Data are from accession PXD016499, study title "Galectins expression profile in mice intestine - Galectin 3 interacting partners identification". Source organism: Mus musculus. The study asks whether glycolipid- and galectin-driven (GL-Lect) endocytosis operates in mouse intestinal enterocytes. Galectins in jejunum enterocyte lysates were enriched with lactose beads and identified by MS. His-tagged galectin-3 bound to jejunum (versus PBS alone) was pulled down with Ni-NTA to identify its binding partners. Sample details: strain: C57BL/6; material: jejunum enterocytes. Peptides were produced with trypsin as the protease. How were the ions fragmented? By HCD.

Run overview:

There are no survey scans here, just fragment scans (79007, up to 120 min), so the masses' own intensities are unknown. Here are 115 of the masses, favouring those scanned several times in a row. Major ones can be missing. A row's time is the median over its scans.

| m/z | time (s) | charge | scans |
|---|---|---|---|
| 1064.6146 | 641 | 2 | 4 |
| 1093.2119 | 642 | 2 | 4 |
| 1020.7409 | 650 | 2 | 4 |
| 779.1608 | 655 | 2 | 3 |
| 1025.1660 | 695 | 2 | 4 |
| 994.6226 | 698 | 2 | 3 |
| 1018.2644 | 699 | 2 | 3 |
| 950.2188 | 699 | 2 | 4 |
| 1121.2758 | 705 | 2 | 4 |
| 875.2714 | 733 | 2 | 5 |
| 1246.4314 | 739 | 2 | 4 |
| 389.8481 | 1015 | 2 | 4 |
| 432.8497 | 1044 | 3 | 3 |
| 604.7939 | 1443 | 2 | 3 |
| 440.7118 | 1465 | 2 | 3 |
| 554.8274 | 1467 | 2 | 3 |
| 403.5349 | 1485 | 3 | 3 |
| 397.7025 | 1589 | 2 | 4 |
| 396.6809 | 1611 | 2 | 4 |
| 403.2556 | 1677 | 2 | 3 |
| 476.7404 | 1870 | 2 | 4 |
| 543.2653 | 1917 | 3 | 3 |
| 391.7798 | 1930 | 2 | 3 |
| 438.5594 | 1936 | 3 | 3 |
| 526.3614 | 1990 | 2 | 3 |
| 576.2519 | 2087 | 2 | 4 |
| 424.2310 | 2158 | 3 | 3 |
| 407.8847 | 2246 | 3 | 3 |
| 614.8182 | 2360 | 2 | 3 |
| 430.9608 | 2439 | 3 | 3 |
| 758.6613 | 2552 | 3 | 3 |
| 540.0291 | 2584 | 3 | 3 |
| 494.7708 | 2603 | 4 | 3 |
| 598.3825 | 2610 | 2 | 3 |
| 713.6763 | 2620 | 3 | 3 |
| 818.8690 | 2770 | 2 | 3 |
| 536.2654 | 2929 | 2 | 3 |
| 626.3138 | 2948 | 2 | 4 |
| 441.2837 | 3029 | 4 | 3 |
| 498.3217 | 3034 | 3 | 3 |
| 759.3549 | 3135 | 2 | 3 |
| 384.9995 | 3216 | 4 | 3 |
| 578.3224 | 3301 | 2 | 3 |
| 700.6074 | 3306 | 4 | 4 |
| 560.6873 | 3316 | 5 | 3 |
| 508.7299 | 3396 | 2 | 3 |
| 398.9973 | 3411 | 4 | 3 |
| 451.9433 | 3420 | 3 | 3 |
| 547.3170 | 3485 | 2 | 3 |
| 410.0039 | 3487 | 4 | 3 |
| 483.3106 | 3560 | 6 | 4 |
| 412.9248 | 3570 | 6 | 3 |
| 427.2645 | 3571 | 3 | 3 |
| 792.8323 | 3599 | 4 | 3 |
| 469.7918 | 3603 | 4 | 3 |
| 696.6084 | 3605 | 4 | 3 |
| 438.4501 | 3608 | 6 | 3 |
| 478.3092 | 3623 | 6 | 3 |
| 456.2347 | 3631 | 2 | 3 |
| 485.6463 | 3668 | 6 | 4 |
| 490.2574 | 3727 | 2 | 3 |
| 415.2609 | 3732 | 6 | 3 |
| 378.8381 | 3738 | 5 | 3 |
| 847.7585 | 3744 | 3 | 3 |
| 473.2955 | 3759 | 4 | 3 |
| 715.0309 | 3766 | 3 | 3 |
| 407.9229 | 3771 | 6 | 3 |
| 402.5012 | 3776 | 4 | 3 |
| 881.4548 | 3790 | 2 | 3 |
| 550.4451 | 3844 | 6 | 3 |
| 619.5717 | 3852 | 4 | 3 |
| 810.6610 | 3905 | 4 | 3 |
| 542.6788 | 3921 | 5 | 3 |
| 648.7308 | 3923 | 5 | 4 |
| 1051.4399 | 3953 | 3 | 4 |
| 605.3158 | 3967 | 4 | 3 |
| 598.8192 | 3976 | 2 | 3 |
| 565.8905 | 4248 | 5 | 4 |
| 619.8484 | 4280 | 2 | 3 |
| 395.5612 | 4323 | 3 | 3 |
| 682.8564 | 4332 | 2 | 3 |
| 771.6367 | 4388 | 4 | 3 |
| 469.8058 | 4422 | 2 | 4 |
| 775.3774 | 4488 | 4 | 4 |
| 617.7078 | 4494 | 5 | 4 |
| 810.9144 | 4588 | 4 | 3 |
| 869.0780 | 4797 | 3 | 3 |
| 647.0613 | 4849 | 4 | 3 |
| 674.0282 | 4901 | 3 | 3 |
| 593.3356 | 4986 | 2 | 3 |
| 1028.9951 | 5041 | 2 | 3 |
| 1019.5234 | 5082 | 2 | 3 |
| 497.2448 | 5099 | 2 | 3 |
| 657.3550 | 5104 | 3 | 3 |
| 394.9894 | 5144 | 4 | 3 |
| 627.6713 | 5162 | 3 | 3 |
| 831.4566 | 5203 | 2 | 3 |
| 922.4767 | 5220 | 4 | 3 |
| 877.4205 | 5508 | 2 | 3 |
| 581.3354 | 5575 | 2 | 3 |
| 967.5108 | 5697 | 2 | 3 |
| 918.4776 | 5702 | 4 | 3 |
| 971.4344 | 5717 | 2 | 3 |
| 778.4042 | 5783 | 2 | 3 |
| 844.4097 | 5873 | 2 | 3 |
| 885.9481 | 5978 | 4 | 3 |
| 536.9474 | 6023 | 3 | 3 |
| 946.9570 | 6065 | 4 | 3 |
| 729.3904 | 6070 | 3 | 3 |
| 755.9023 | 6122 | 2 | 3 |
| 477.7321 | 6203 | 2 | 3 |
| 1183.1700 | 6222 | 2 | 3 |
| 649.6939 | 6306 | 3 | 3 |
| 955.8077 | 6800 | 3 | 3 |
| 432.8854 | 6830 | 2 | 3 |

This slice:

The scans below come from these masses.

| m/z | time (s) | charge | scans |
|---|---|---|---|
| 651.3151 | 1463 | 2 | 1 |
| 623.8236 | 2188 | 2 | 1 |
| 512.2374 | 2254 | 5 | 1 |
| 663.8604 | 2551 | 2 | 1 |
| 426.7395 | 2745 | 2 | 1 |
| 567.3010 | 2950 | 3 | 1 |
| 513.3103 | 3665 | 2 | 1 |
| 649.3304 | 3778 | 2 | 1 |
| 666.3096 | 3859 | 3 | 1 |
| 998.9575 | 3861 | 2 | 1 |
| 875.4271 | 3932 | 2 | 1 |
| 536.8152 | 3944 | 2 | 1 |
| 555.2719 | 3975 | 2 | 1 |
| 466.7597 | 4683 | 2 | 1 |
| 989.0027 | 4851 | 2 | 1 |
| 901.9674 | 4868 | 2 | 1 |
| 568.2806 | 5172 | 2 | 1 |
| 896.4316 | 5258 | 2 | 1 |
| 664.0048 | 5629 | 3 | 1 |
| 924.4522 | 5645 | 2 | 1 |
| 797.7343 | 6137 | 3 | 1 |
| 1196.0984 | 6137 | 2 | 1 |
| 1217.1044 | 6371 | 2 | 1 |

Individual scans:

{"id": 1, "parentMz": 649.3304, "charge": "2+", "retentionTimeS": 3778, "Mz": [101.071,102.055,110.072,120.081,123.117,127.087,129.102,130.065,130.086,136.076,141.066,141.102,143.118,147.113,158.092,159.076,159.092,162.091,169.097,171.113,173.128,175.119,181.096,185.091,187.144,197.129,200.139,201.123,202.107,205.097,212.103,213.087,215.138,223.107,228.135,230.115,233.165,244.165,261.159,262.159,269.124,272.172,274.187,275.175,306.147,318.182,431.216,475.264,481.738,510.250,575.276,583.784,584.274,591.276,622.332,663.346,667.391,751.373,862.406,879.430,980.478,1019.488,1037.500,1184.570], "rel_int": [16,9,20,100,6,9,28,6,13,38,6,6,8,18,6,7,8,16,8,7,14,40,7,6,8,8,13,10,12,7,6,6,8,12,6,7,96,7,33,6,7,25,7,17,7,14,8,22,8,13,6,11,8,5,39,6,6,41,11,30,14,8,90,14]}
Fragment annotation:
ion	m/z
y1 +R	175.119
y2 +V	274.187
y4 +SN	475.264
y5 +F	622.332
y6 +E	751.373
y7 +Q	879.430
y8 +T	980.478
y9 +G	1037.500
y10 +F	1184.570
b2 +IF	261.159
b3 +G	318.182
y1-NH3	158.092
y7-NH3	862.406
y7-H2O++	431.216
y8-H2O++	481.738
y9-H2O	1019.488
y9-H2O++	510.250
y10-H2O++	583.784
y10-NH3++	584.274
a2	233.165
GT-H2O internal	141.066
GT internal	159.076
FG internal	205.097
TQ-H2O internal	212.103
TQ internal	230.115
FGT internal	306.147
imm Q	101.071
imm E	102.055
imm F	120.081
Proposed sequence: IFGTQEFSNVR - high

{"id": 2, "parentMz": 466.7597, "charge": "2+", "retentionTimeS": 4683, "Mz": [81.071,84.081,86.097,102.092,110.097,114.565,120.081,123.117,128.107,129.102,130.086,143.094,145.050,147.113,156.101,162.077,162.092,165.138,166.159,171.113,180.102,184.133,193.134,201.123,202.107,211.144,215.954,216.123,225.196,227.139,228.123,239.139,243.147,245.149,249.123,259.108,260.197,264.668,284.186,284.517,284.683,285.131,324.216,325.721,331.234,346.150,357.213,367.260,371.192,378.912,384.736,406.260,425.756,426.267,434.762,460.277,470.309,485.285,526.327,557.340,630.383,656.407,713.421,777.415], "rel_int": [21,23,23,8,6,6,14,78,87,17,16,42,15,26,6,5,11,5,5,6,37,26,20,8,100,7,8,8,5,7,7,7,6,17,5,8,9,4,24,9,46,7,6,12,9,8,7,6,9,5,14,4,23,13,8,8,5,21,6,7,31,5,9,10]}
Fragment annotation:
ion	m/z
y1 +K	147.113
y2 +L	260.197
y3 +A	331.234
y4 +E	460.277
y6 +GL	630.383
y7 +M(ox)	777.415
b1 +(ac)-L	156.101
y1-H2O	129.102
y1-NH3	130.086
y7-CH4SO	713.421
b2-CH4SO	239.139
a1	128.107
p-CH4SO++	434.762
GLEA internal	371.192
imm K-NH3	84.081
imm L/I	86.097
Proposed sequence: (ac)-LM(ox)GLEALK - medium

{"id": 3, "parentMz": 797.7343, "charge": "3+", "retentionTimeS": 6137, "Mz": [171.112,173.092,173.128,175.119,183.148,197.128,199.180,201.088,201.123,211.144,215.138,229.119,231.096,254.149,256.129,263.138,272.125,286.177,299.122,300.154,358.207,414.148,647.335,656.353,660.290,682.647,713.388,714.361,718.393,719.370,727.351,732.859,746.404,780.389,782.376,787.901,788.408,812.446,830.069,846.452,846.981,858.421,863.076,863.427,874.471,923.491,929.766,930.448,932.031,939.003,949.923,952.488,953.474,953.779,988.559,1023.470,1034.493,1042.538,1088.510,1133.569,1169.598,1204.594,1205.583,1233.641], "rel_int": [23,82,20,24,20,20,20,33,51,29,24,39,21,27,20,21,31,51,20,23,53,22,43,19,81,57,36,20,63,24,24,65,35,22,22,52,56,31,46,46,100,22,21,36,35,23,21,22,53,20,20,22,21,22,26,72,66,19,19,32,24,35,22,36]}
Fragment annotation:
ion	m/z
y3 +PNK	358.207
y6 +TST	647.335
y7 +V	746.404
y8 +Q	874.471
y9 +C(cam)	1034.493
y10 +V	1133.569
y11 +A	1204.594
b10	1088.510
b11-H2O	1169.598
Proposed sequence: SSSTSWELPLVAVC(cam)QVTSTPNK - fairly high

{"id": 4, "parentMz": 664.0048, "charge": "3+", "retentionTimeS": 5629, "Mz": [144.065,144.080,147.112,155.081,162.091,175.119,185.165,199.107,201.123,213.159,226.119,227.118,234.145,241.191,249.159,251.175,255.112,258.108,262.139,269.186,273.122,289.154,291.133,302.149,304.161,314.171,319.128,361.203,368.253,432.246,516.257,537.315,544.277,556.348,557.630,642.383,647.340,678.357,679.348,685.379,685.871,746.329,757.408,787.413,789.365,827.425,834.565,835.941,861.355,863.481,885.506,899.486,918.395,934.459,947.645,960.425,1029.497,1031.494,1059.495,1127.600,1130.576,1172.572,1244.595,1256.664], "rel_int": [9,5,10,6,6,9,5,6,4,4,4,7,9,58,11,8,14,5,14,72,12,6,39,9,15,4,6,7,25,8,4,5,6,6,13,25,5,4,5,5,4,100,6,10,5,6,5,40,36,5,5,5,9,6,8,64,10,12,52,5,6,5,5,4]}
Fragment annotation:
ion	m/z
y1 +R	175.119
y6	789.365
y7 +E	918.395
y8 +L	1031.494
y8++	516.257
y9 +V	1130.576
y10 +N	1244.595
y11++ +I	679.348
a2	249.159
Proposed sequence: YLQEVINVLETDGH(cam)FR - very low; alternatively YLQEVINVLETD(cam)GHFR - very low

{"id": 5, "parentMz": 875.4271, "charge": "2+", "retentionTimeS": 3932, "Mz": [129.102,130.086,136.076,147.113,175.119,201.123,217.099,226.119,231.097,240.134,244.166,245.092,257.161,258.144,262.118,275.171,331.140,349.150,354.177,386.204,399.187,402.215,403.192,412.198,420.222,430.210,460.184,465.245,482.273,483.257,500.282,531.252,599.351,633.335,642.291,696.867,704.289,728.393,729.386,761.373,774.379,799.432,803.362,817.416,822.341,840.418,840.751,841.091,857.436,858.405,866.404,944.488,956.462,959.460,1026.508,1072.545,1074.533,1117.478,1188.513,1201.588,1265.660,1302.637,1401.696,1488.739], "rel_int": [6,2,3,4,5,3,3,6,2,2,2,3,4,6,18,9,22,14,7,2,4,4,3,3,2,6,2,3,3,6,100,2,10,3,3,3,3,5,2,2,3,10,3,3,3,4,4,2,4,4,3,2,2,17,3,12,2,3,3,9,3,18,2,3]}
Fragment annotation:
ion	m/z
y1 +K	147.113
y2 +Q	275.171
y4 +PQ	500.282
y5 +V	599.351
y6 +E	728.393
y7 +A	799.432
y8 +C(cam)	959.460
y9 +L	1072.545
y10 +E	1201.588
y11 +T	1302.637
y12 +V	1401.696
y13 +S	1488.739
b2 +FN	262.118
b3 +S	349.150
y1-H2O	129.102
y1-NH3	130.086
y2-H2O	257.161
y2-NH3	258.144
y3-NH3	386.204
y4-H2O	482.273
y4-NH3	483.257
b2-NH3	245.092
b3-H2O	331.140
b4-H2O	430.210
b5-H2O	531.252
VT internal	201.123
PQ internal	226.119
TE internal	231.097
PQQ internal	354.177
C(cam)AEV internal	460.184
Proposed sequence: FNSVTELC(cam)AEVPQQK - high

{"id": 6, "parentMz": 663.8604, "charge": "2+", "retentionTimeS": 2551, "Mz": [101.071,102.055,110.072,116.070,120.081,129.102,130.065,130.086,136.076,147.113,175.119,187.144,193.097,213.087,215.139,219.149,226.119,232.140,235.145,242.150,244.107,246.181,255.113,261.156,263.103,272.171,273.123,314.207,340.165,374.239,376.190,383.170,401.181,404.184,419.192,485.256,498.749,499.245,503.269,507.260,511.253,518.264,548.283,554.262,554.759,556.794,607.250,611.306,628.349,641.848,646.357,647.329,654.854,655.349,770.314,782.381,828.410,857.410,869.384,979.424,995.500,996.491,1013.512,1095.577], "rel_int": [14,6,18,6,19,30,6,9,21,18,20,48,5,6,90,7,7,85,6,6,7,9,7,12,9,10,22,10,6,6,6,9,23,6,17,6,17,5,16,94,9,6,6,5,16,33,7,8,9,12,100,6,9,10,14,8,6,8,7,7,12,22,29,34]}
Fragment annotation:
ion	m/z
y1 +R	175.119
y2 +G	232.140
y4 +RD	503.269
y10	1013.512
y10++	507.260
y11++ +V	556.794
b2 +TI	215.139
b3 +V	314.207
b11	1095.577
y4-H2O	485.256
y10-H2O	995.500
y10-NH3	996.491
y10-NH3++	498.749
a2	187.144
p-H2O++	654.854
p-NH3++	655.349
GLA internal	242.150
PGGLAD internal	511.253
Proposed sequence: TIVPGGLADRDGR - fairly high

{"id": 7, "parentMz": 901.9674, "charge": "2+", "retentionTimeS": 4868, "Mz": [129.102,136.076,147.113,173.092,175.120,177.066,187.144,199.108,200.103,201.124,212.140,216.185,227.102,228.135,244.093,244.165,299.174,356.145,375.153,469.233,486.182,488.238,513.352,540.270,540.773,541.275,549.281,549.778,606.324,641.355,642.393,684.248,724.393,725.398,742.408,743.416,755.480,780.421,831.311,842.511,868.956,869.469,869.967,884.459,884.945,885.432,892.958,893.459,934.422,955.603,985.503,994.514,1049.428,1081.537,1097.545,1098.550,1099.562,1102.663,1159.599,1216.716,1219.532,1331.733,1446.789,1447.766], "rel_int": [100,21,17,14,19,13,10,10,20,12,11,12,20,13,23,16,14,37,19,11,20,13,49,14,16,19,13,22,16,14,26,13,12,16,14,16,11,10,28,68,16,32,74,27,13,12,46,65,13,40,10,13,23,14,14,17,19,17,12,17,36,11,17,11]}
Fragment annotation:
ion	m/z
y1 +K	147.113
y4 +PLR	513.352
y5 +E	642.393
y6 +L	755.480
y7 +S	842.511
y8 +I	955.603
y9 +F	1102.663
y10 +N	1216.716
y11 +D	1331.733
y13++ +LD	780.421
b2 +QD	244.093
y1-H2O	129.102
b6-NH3	684.248
b7-NH3	831.311
p-H2O++	892.958
p-NH3++	893.459
Proposed sequence: QDLDDNFISLEPLRK - high

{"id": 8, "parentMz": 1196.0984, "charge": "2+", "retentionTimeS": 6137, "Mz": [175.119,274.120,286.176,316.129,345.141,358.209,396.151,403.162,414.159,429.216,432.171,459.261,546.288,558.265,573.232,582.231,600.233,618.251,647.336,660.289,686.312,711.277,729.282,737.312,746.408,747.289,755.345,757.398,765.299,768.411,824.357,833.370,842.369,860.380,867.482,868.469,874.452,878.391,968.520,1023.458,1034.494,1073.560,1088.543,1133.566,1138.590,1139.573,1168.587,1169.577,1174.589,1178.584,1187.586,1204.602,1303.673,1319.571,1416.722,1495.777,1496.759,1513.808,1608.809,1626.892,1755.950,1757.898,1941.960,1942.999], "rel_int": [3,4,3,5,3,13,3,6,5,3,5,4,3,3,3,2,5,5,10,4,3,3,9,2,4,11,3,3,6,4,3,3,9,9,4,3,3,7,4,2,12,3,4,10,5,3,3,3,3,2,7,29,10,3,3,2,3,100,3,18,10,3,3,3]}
The same neutral mass as scan 3, in a different charge state and at about the same time. The peaks in common include that scan's y3, y6, y7, y8, y9, y10 and y11.
Fragment annotation:
ion	m/z
y3 +PNK	358.209
y4 +T	459.261
y5 +S	546.288
y6 +T	647.336
y7 +V	746.408
y8 +Q	874.452
y9 +C(cam)	1034.494
y10 +V	1133.566
y11 +A	1204.602
y12 +V	1303.673
y14 +PL	1513.808
y14++	757.398
y15 +L	1626.892
y16 +E	1755.950
b7	765.299
b8 +L	878.391
b10 +PL	1088.543
b11 +V	1187.586
y14-H2O	1495.777
y14-NH3	1496.759
b4-H2O	345.141
b5-H2O	432.171
b6-H2O	618.251
b7-H2O	747.289
b8-H2O	860.380
b11-H2O	1169.577
a7	737.312
SW internal	274.120
WE internal	316.129
SWE internal	403.162
WEL internal	429.216
Proposed sequence: SSSTSWELPLVAVC(cam)QVTSTPNK - high

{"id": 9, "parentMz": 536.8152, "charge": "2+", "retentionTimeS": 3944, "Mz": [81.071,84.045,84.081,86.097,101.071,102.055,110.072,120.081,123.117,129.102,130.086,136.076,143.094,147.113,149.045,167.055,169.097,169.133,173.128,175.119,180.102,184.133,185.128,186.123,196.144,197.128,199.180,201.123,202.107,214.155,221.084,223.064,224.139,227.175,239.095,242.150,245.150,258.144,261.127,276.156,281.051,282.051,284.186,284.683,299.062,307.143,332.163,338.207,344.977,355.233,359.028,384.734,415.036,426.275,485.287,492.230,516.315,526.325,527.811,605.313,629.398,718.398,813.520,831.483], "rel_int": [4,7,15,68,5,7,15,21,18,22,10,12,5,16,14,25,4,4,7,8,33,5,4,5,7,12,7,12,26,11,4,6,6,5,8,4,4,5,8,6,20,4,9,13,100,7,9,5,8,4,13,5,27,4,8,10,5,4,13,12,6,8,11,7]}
Fragment annotation:
ion	m/z
y1 +K	147.113
y2 +E	276.156
y4 +SE	492.230
y5 +L	605.313
y6 +L	718.398
y7 +L	831.483
b2 +QL	242.150
b3 +L	355.233
y1-H2O	129.102
y1-NH3	130.086
y2-H2O	258.144
b2-H2O	224.139
b3-NH3	338.207
a1	101.071
a2	214.155
p-H2O++	527.811
imm E-H2O	84.045
imm K-NH3	84.081
imm L/I	86.097
imm E	102.055
Proposed sequence: QLLLLSEEK - high

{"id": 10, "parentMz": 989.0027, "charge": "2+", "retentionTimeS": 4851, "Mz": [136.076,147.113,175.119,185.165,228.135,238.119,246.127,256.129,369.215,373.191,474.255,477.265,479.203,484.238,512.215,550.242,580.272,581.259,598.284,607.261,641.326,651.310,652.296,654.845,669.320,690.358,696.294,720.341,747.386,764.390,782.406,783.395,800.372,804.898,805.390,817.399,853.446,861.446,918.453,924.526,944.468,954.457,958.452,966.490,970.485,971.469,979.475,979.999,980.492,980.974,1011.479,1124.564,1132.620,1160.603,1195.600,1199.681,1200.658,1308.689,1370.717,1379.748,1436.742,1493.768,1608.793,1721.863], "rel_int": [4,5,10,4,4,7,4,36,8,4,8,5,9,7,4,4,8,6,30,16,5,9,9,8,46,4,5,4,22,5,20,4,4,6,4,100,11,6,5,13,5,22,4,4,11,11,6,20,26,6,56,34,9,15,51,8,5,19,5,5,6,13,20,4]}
Fragment annotation:
ion	m/z
y1 +R	175.119
y4 +SGC(cam)	479.203
y5 +A	550.242
y6 +G	607.261
y7 +L	720.341
y8 +P	817.399
y9 +H	954.457
y10 +G	1011.479
y11 +L	1124.564
y12 +A	1195.600
y13 +I	1308.689
y13++	654.845
y14++ +A	690.358
y15 +G	1436.742
y16 +G	1493.768
y16++	747.386
y17 +D	1608.793
y17++	804.898
y18 +I	1721.863
y18++	861.446
y19++ +N	918.453
b2 +(ac)-VN	256.129
b3 +I	369.215
b4 +D	484.238
b6 +GG	598.284
b7 +A	669.320
b8 +I	782.406
b9 +A	853.446
b12 +LGH	1160.603
y8-NH3	800.372
b2-H2O	238.119
b6-H2O	580.272
b6-NH3	581.259
b7-H2O	651.310
b7-NH3	652.296
b8-H2O	764.390
a2	228.135
a7	641.326
p-H2O++	979.999
p-NH3++	980.492
Proposed sequence: (ac)-VNIDGGAIALGHPLGASGC(cam)R - very low

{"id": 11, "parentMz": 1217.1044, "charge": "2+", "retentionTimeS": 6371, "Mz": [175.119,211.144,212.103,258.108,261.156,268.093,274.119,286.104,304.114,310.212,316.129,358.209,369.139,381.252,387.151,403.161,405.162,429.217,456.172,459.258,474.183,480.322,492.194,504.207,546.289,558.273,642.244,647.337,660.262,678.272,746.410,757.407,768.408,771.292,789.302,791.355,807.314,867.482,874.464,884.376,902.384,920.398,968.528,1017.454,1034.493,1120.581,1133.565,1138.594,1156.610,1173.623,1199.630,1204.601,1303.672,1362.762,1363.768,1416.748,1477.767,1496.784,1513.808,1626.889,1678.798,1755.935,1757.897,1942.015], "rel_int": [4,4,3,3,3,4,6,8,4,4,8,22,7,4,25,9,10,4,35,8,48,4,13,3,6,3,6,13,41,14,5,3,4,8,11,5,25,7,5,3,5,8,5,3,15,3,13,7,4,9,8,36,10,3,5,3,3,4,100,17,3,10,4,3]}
Compared with scan 8, this peptide measures about 42.01 Da heavier. Shared peaks include that scan's y9, y10, y11, y12, y14, y14++, y15 and y16. Shifted by that mass: scan 8's b7 to 807.314, b8 to 920.398.
Fragment annotation:
ion	m/z
y2 +NK	261.156
y3 +P	358.209
y4 +T	459.258
y5 +S	546.289
y6 +T	647.337
y7 +V	746.410
y8 +Q	874.464
y9 +C(cam)	1034.493
y10 +V	1133.565
y11 +A	1204.601
y12 +V	1303.672
y13 +L	1416.748
y14 +P	1513.808
y14++	757.407
y15 +L	1626.889
y16 +E	1755.935
y17 +W	1942.015
b3 +(ac)-SSS	304.114
b4 +T	405.162
b5 +S	492.194
b6 +W	678.272
b7 +E	807.314
b8 +L	920.398
b9 +P	1017.454
y14-NH3	1496.784
b3-H2O	286.104
b4-H2O	387.151
b5-H2O	474.183
b6-H2O	660.262
b7-H2O	789.302
b8-H2O	902.384
LP internal	211.144
PN internal	212.103
SW internal	274.119
PLV internal	310.212
WE internal	316.129
PLVA internal	381.252
SWE internal	403.161
WEL internal	429.217
PLVAV internal	480.322
TSWE internal	504.207
Proposed sequence: (ac)-SSSTSWELPLVAVC(cam)QVTSTPNK - high

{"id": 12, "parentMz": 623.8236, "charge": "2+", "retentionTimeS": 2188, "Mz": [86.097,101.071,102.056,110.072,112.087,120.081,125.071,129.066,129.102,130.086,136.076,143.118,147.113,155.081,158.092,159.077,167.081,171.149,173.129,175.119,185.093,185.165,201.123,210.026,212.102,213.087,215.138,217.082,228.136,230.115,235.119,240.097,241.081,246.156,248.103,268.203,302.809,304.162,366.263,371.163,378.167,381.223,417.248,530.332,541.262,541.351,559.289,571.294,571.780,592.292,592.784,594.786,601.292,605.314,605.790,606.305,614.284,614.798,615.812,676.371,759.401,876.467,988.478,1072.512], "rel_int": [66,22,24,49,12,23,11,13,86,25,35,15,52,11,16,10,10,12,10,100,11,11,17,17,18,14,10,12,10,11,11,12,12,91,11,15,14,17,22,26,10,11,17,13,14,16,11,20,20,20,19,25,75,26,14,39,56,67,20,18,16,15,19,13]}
Fragment annotation:
ion	m/z
y1 +R	175.119
y2 +E	304.162
y5 +TLS	605.314
y6 +A	676.371
y8 +TV	876.467
b3 +(ac)-RGD	371.163
b5 +TV	571.294
b10	1072.512
y1-NH3	158.092
imm L/I	86.097
imm E	102.056
imm R-NH3	112.087
Proposed sequence: (ac)-RGDTVATLSER - medium

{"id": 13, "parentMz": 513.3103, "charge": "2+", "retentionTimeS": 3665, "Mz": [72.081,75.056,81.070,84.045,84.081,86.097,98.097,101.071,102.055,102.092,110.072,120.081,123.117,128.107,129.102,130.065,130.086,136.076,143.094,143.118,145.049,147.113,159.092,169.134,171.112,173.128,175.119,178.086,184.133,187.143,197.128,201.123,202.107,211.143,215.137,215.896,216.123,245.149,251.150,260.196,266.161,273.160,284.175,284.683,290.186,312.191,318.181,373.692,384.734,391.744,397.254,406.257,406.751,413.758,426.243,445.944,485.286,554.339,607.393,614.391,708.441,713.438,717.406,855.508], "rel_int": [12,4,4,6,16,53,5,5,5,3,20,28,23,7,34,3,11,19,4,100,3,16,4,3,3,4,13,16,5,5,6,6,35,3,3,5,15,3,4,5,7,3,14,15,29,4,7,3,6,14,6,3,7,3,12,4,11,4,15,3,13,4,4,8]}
Fragment annotation:
ion	m/z
y1 +K	147.113
y2 +H	284.175
y3 +L	397.254
y5 +PL	607.393
y6 +T	708.441
y7 +F	855.508
b1 +(cam)-I	171.112
b2 +F	318.181
y1-H2O	129.102
y1-NH3	130.086
y2-H2O	266.161
a1	143.118
a2	290.186
PL internal	211.143
LH internal	251.150
TPL internal	312.191
imm K-NH3	84.081
imm L/I	86.097
imm H	110.072
imm F	120.081
Proposed sequence: (cam)-IFTPLLHK - fairly high

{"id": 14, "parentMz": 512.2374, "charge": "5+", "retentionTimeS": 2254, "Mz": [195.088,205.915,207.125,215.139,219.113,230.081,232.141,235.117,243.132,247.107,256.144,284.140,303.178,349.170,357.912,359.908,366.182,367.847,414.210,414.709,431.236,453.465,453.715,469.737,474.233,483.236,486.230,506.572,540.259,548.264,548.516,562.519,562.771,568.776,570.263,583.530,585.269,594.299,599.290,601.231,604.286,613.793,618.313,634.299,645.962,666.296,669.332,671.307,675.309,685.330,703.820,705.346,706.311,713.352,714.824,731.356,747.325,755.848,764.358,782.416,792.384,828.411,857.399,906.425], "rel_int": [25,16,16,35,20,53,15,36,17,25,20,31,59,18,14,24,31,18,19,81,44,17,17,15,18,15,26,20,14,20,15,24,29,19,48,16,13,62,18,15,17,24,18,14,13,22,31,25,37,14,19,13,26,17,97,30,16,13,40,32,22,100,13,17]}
Fragment annotation:
ion	m/z
y2 +GR	232.141
y3 +A	303.178
y4 +Q	431.236
y5 +Y	594.299
y6 +H	731.356
y6++	366.182
y7 +P	828.411
y7++	414.709
y8++ +H	483.236
y9++ +N	540.259
y10++ +F	613.793
y11++ +D	671.307
y12++ +S	714.824
y13++ +V	764.358
y14++ +W	857.399
y15+++ +P	604.286
b7	747.325
b12++	666.296
y4-NH3	414.210
y12-NH3++	706.311
y13-NH3++	755.848
b2-CH4SO	247.107
GH internal	195.088
HP-CO internal	207.125
HP internal	235.117
PW-CO internal	256.144
PW internal	284.140
PWVSD internal	585.269
Proposed sequence: YM(ox)GHGGKPWVSDFNHPHYQAGR - fairly high

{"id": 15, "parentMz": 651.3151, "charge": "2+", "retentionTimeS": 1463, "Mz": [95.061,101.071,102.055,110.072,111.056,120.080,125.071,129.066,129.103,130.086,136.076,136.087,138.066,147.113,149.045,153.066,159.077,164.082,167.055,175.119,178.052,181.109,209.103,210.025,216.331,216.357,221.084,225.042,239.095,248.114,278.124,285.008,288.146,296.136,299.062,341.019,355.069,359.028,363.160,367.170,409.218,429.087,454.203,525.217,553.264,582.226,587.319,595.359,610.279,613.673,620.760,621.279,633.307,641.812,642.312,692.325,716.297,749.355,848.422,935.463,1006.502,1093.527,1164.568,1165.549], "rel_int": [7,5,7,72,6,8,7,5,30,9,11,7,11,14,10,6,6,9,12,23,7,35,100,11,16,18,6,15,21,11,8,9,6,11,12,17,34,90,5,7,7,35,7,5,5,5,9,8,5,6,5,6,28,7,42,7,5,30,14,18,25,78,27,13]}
Fragment annotation:
ion	m/z
y1 +R	175.119
y3 +AY	409.218
y6 +GPE	692.325
y7 +G	749.355
y8 +V	848.422
y9 +S	935.463
y10 +A	1006.502
y11 +S	1093.527
y12 +A	1164.568
b2 +HA	209.103
b3 +S	296.136
b4 +A	367.170
b5 +S	454.203
b6 +V	553.264
b3-H2O	278.124
a2	181.109
p-H2O++	642.312
AS internal	159.077
imm E	102.055
imm H	110.072
imm Y	136.076
Proposed sequence: HASASVGGPEAYR - high

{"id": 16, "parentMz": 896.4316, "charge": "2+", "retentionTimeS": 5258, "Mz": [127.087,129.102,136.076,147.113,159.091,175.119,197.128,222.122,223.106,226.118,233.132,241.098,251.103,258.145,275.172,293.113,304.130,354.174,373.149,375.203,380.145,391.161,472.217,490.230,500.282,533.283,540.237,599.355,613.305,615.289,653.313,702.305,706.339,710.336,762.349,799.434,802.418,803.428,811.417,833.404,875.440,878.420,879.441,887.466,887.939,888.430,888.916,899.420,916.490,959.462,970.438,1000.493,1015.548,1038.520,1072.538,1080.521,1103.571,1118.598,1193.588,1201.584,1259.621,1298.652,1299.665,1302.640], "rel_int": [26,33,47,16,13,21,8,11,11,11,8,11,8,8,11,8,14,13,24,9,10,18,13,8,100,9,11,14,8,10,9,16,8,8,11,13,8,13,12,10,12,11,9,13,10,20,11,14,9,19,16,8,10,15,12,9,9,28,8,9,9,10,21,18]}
Compared with scan 5, the neutral mass is about 42.01 Da heavier. Recurring here: scan 5's y2, y4, y5, y7, y8, y9, y10 and y11. Moved by the same mass: scan 5's b2 to 304.130, b3 to 391.161.
Fragment annotation:
ion	m/z
y1 +K	147.113
y2 +Q	275.172
y4 +PQ	500.282
y5 +V	599.355
y7 +AE	799.434
y8 +C(cam)	959.462
y9 +L	1072.538
y10 +E	1201.584
y11 +T	1302.640
b2 +(ac)-FN	304.130
b3 +S	391.161
b4 +V	490.230
b7 +TEL	833.404
y1-H2O	129.102
y2-NH3	258.145
b3-H2O	373.149
b4-H2O	472.217
b6-H2O	702.305
Proposed sequence: (ac)-FNSVTELC(cam)AEVPQQK - fairly high

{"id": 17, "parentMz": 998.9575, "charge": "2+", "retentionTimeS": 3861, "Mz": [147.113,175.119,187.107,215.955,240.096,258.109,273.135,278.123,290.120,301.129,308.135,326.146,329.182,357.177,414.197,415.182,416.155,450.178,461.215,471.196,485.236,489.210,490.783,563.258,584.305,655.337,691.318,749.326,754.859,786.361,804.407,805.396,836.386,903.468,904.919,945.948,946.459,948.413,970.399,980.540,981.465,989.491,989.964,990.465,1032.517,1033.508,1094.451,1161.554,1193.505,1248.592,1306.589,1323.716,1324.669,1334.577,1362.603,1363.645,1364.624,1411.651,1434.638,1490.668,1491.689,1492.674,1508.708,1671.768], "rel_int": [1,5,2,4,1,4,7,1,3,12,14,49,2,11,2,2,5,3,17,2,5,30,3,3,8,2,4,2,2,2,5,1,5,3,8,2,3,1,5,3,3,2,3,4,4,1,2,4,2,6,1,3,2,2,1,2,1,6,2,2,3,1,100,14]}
Fragment annotation:
ion	m/z
y1 +R	175.119
y3 +C(cam)D	450.178
y4 +L	563.258
y5 +Q	691.318
y6 +L	804.407
y7 +V	903.468
y8 +E	1032.517
y9 +E	1161.554
y10 +S	1248.592
y11 +Y	1411.651
y12 +P	1508.708
y12++	754.859
y13 +Y	1671.768
y13++	836.386
y14++ +H	904.919
b3 +TSH	326.146
b4 +Y	489.210
b6 +PY	749.326
b9 +SEE	1094.451
b10 +V	1193.505
b11 +L	1306.589
b12 +Q	1434.638
y12-NH3	1491.689
b3-H2O	308.135
b4-H2O	471.196
a4	461.215
p-H2O++	989.964
HY-CO internal	273.135
HY internal	301.129
p-H2O++ M+1	990.465
Proposed sequence: TSHYPYSEEVLQLC(cam)DR - high

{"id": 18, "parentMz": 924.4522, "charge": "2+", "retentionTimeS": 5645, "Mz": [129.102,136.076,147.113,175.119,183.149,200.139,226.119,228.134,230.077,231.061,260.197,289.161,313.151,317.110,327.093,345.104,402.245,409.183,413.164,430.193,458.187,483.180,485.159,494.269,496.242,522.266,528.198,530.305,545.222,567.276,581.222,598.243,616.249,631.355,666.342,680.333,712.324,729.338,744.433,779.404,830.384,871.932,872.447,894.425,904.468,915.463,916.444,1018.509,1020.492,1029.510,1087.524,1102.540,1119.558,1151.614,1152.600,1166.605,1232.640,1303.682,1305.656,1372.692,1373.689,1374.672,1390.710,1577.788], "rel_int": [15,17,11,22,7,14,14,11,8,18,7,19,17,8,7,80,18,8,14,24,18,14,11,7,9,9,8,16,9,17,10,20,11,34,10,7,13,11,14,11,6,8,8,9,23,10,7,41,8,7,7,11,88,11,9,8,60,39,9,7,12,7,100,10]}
Fragment annotation:
ion	m/z
y1 +R	175.119
y2 +N	289.161
y3 +L	402.245
y4 +Q	530.305
y5 +T	631.355
y6 +I	744.433
y7 +C(cam)	904.468
y8 +N	1018.509
y9 +T	1119.558
y10 +L	1232.640
y11 +A	1303.682
y12 +S	1390.710
b2 +DD	231.061
b3 +N	345.104
b4 +I	458.187
b5 +S	545.222
b6 +A	616.249
b7 +L	729.338
b8 +T	830.384
y9-NH3	1102.540
y12-H2O	1372.692
y12-NH3	1373.689
b3-H2O	327.093
b5-NH3	528.198
b6-H2O	598.243
a3	317.110
a4	430.193
NI-CO internal	200.139
NI internal	228.134
DN internal	230.077
Proposed sequence: DDNISALTNC(cam)ITQLNR - high

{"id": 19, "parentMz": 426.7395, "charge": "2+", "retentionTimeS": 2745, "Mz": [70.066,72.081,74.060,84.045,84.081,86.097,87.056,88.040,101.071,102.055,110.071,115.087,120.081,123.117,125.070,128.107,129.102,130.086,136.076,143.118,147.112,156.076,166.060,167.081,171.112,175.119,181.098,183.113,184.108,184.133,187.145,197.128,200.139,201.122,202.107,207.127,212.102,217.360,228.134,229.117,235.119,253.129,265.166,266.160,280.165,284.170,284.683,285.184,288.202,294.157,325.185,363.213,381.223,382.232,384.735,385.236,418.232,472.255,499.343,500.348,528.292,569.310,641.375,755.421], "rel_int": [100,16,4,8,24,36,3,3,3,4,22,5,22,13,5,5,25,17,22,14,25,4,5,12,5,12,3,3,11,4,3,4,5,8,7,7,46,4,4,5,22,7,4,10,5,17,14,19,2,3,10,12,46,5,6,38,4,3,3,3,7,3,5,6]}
Fragment annotation:
ion	m/z
y1 +K	147.112
y2 +H	284.170
y3 +P	381.223
y4 +F	528.292
y5 +I	641.375
y6 +N	755.421
b2 +PN	212.102
b3 +I	325.185
b4 +F	472.255
b5 +P	569.310
y1-H2O	129.102
y1-NH3	130.086
y2-H2O	266.160
y3-H2O	363.213
a2	184.108
NI-CO internal	200.139
NI internal	228.134
PH internal	235.119
imm P	70.066
imm K-NH3	84.081
imm L/I	86.097
imm N	87.056
imm H	110.071
imm F	120.081
Proposed sequence: PNIFPHK - high

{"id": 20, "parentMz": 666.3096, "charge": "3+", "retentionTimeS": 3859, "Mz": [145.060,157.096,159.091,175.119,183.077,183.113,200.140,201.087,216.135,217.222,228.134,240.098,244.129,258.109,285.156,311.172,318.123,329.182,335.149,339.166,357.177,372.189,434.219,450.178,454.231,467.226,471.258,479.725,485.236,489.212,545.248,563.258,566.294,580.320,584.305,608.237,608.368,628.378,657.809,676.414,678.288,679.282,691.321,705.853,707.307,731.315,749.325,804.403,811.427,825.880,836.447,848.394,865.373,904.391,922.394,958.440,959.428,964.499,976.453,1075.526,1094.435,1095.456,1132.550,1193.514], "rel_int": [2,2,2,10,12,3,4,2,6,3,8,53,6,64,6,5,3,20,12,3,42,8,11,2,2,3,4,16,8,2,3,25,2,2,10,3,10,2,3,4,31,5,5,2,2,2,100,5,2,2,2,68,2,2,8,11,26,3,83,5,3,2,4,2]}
The same neutral mass as scan 17, at another charge and at about the same time. The peaks in common include that scan's b6, b9, b10, y1, y3, y4, y5 and y6.
Fragment annotation:
ion	m/z
y1 +R	175.119
y3 +C(cam)D	450.178
y4 +L	563.258
y5 +Q	691.321
y6 +L	804.403
b4	489.212
b6 +PY	749.325
b9 +SEE	1094.435
b10 +V	1193.514
y4-H2O	545.248
b6-H2O	731.315
Proposed sequence: TSHYPYSEEVLQLC(cam)DR - fairly high; alternatively TSHYPYSEEVLQLDC(cam)R - very low

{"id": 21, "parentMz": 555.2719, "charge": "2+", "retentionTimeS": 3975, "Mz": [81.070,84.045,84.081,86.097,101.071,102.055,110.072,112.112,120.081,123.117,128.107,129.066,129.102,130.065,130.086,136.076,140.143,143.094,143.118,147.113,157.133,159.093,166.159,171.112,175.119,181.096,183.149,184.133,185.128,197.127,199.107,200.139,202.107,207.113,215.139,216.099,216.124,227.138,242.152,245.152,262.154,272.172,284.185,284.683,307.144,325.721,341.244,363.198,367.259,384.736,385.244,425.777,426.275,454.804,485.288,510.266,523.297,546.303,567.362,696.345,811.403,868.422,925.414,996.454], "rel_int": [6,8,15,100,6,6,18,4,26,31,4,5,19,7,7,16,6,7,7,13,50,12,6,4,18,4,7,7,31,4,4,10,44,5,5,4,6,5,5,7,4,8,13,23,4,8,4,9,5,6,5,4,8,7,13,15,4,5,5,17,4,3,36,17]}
Fragment annotation:
ion	m/z
y1 +R	175.119
y2 +S	262.154
y3 +T	363.198
y4 +F	510.266
y5 +W	696.345
y8 +GGD	925.414
y9 +A	996.454
b2 +LA	185.128
b3 +G	242.152
a2	157.133
AG-CO internal	101.071
AG internal	129.066
imm L/I	86.097
imm F	120.081
imm W	159.093
Proposed sequence: LAGGDWFTSR - high

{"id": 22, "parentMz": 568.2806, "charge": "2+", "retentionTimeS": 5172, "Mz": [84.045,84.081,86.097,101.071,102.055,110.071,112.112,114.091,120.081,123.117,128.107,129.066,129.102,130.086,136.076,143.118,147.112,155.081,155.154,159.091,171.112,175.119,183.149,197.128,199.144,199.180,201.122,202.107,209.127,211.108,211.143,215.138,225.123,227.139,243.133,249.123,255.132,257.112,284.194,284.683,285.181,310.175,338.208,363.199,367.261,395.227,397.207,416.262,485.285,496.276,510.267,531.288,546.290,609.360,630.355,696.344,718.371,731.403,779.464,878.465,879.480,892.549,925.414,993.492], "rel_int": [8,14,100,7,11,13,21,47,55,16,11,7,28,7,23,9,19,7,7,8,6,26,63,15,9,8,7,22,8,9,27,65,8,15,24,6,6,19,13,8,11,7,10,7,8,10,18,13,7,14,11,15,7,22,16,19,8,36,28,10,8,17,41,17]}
Compared with scan 21, the neutral mass is about 26.02 Da heavier. Shared peaks include that scan's y1, y3, y4, y5 and y8. Shifted by that mass: that scan's b2 to 211.143.
Fragment annotation:
ion	m/z
y1 +R	175.119
y3 +TS	363.199
y4 +F	510.267
y5 +W	696.344
y8 +GGD	925.414
b2 +(+26)-LA	211.143
a1	112.112
a2	183.149
imm L/I	86.097
imm F	120.081
imm W	159.091
Proposed sequence: (+26)-LAGGDWFTSR - medium

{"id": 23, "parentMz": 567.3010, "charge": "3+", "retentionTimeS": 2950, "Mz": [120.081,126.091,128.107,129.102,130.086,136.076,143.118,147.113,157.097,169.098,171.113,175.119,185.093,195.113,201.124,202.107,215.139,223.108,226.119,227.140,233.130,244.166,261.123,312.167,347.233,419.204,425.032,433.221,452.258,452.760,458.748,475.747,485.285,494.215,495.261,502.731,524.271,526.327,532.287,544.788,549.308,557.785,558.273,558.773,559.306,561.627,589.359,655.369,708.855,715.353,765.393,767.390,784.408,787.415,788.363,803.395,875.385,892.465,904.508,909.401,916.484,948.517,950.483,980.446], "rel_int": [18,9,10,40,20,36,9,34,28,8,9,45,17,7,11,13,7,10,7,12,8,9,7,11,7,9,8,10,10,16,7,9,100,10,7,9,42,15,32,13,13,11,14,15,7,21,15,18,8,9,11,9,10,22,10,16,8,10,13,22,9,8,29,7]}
Fragment annotation:
ion	m/z
y1 +K	147.113
y6	803.395
y7 +L	916.484
y7++	458.748
y11++	708.855
y12++ +L	765.393
b1 +(ac)-K	171.113
b5	655.369
b6 +E	784.408
y1-H2O	129.102
y1-NH3	130.086
b4-H2O	524.271
a1	143.118
p-NH3+++	561.627
Proposed sequence: (ac)-KLEELELDEQQRK - fairly high

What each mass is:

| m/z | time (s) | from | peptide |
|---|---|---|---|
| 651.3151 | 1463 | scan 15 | HASASVGGPEAYR |
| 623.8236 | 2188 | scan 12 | (ac)-RGDTVATLSER (uncertain) |
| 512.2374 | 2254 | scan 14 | YM(ox)GHGGKPWVSDFNHPHYQAGR |
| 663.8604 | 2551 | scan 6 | TIVPGGLADRDGR |
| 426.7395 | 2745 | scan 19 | PNIFPHK |
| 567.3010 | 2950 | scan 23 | (ac)-KLEELELDEQQRK |
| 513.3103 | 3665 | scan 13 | (cam)-IFTPLLHK |
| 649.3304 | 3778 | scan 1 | IFGTQEFSNVR |
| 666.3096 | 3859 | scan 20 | TSHYPYSEEVLQLC(cam)DR |
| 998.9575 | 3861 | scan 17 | TSHYPYSEEVLQLC(cam)DR |
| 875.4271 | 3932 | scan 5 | FNSVTELC(cam)AEVPQQK |
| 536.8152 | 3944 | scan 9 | QLLLLSEEK |
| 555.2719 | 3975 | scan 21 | LAGGDWFTSR |
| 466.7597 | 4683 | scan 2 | (ac)-LM(ox)GLEALK (uncertain) |
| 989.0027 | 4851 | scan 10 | (ac)-VNIDGGAIALGHPLGASGC(cam)R (only a guess) |
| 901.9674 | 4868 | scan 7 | QDLDDNFISLEPLRK |
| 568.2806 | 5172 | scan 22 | (+26)-LAGGDWFTSR (uncertain) |
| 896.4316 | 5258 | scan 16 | (ac)-FNSVTELC(cam)AEVPQQK |
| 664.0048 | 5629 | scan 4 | YLQEVINVLETDGH(cam)FR (only a guess) |
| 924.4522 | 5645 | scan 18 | DDNISALTNC(cam)ITQLNR |
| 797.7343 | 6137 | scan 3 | SSSTSWELPLVAVC(cam)QVTSTPNK |
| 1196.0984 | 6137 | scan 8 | SSSTSWELPLVAVC(cam)QVTSTPNK |
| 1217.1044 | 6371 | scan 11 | (ac)-SSSTSWELPLVAVC(cam)QVTSTPNK |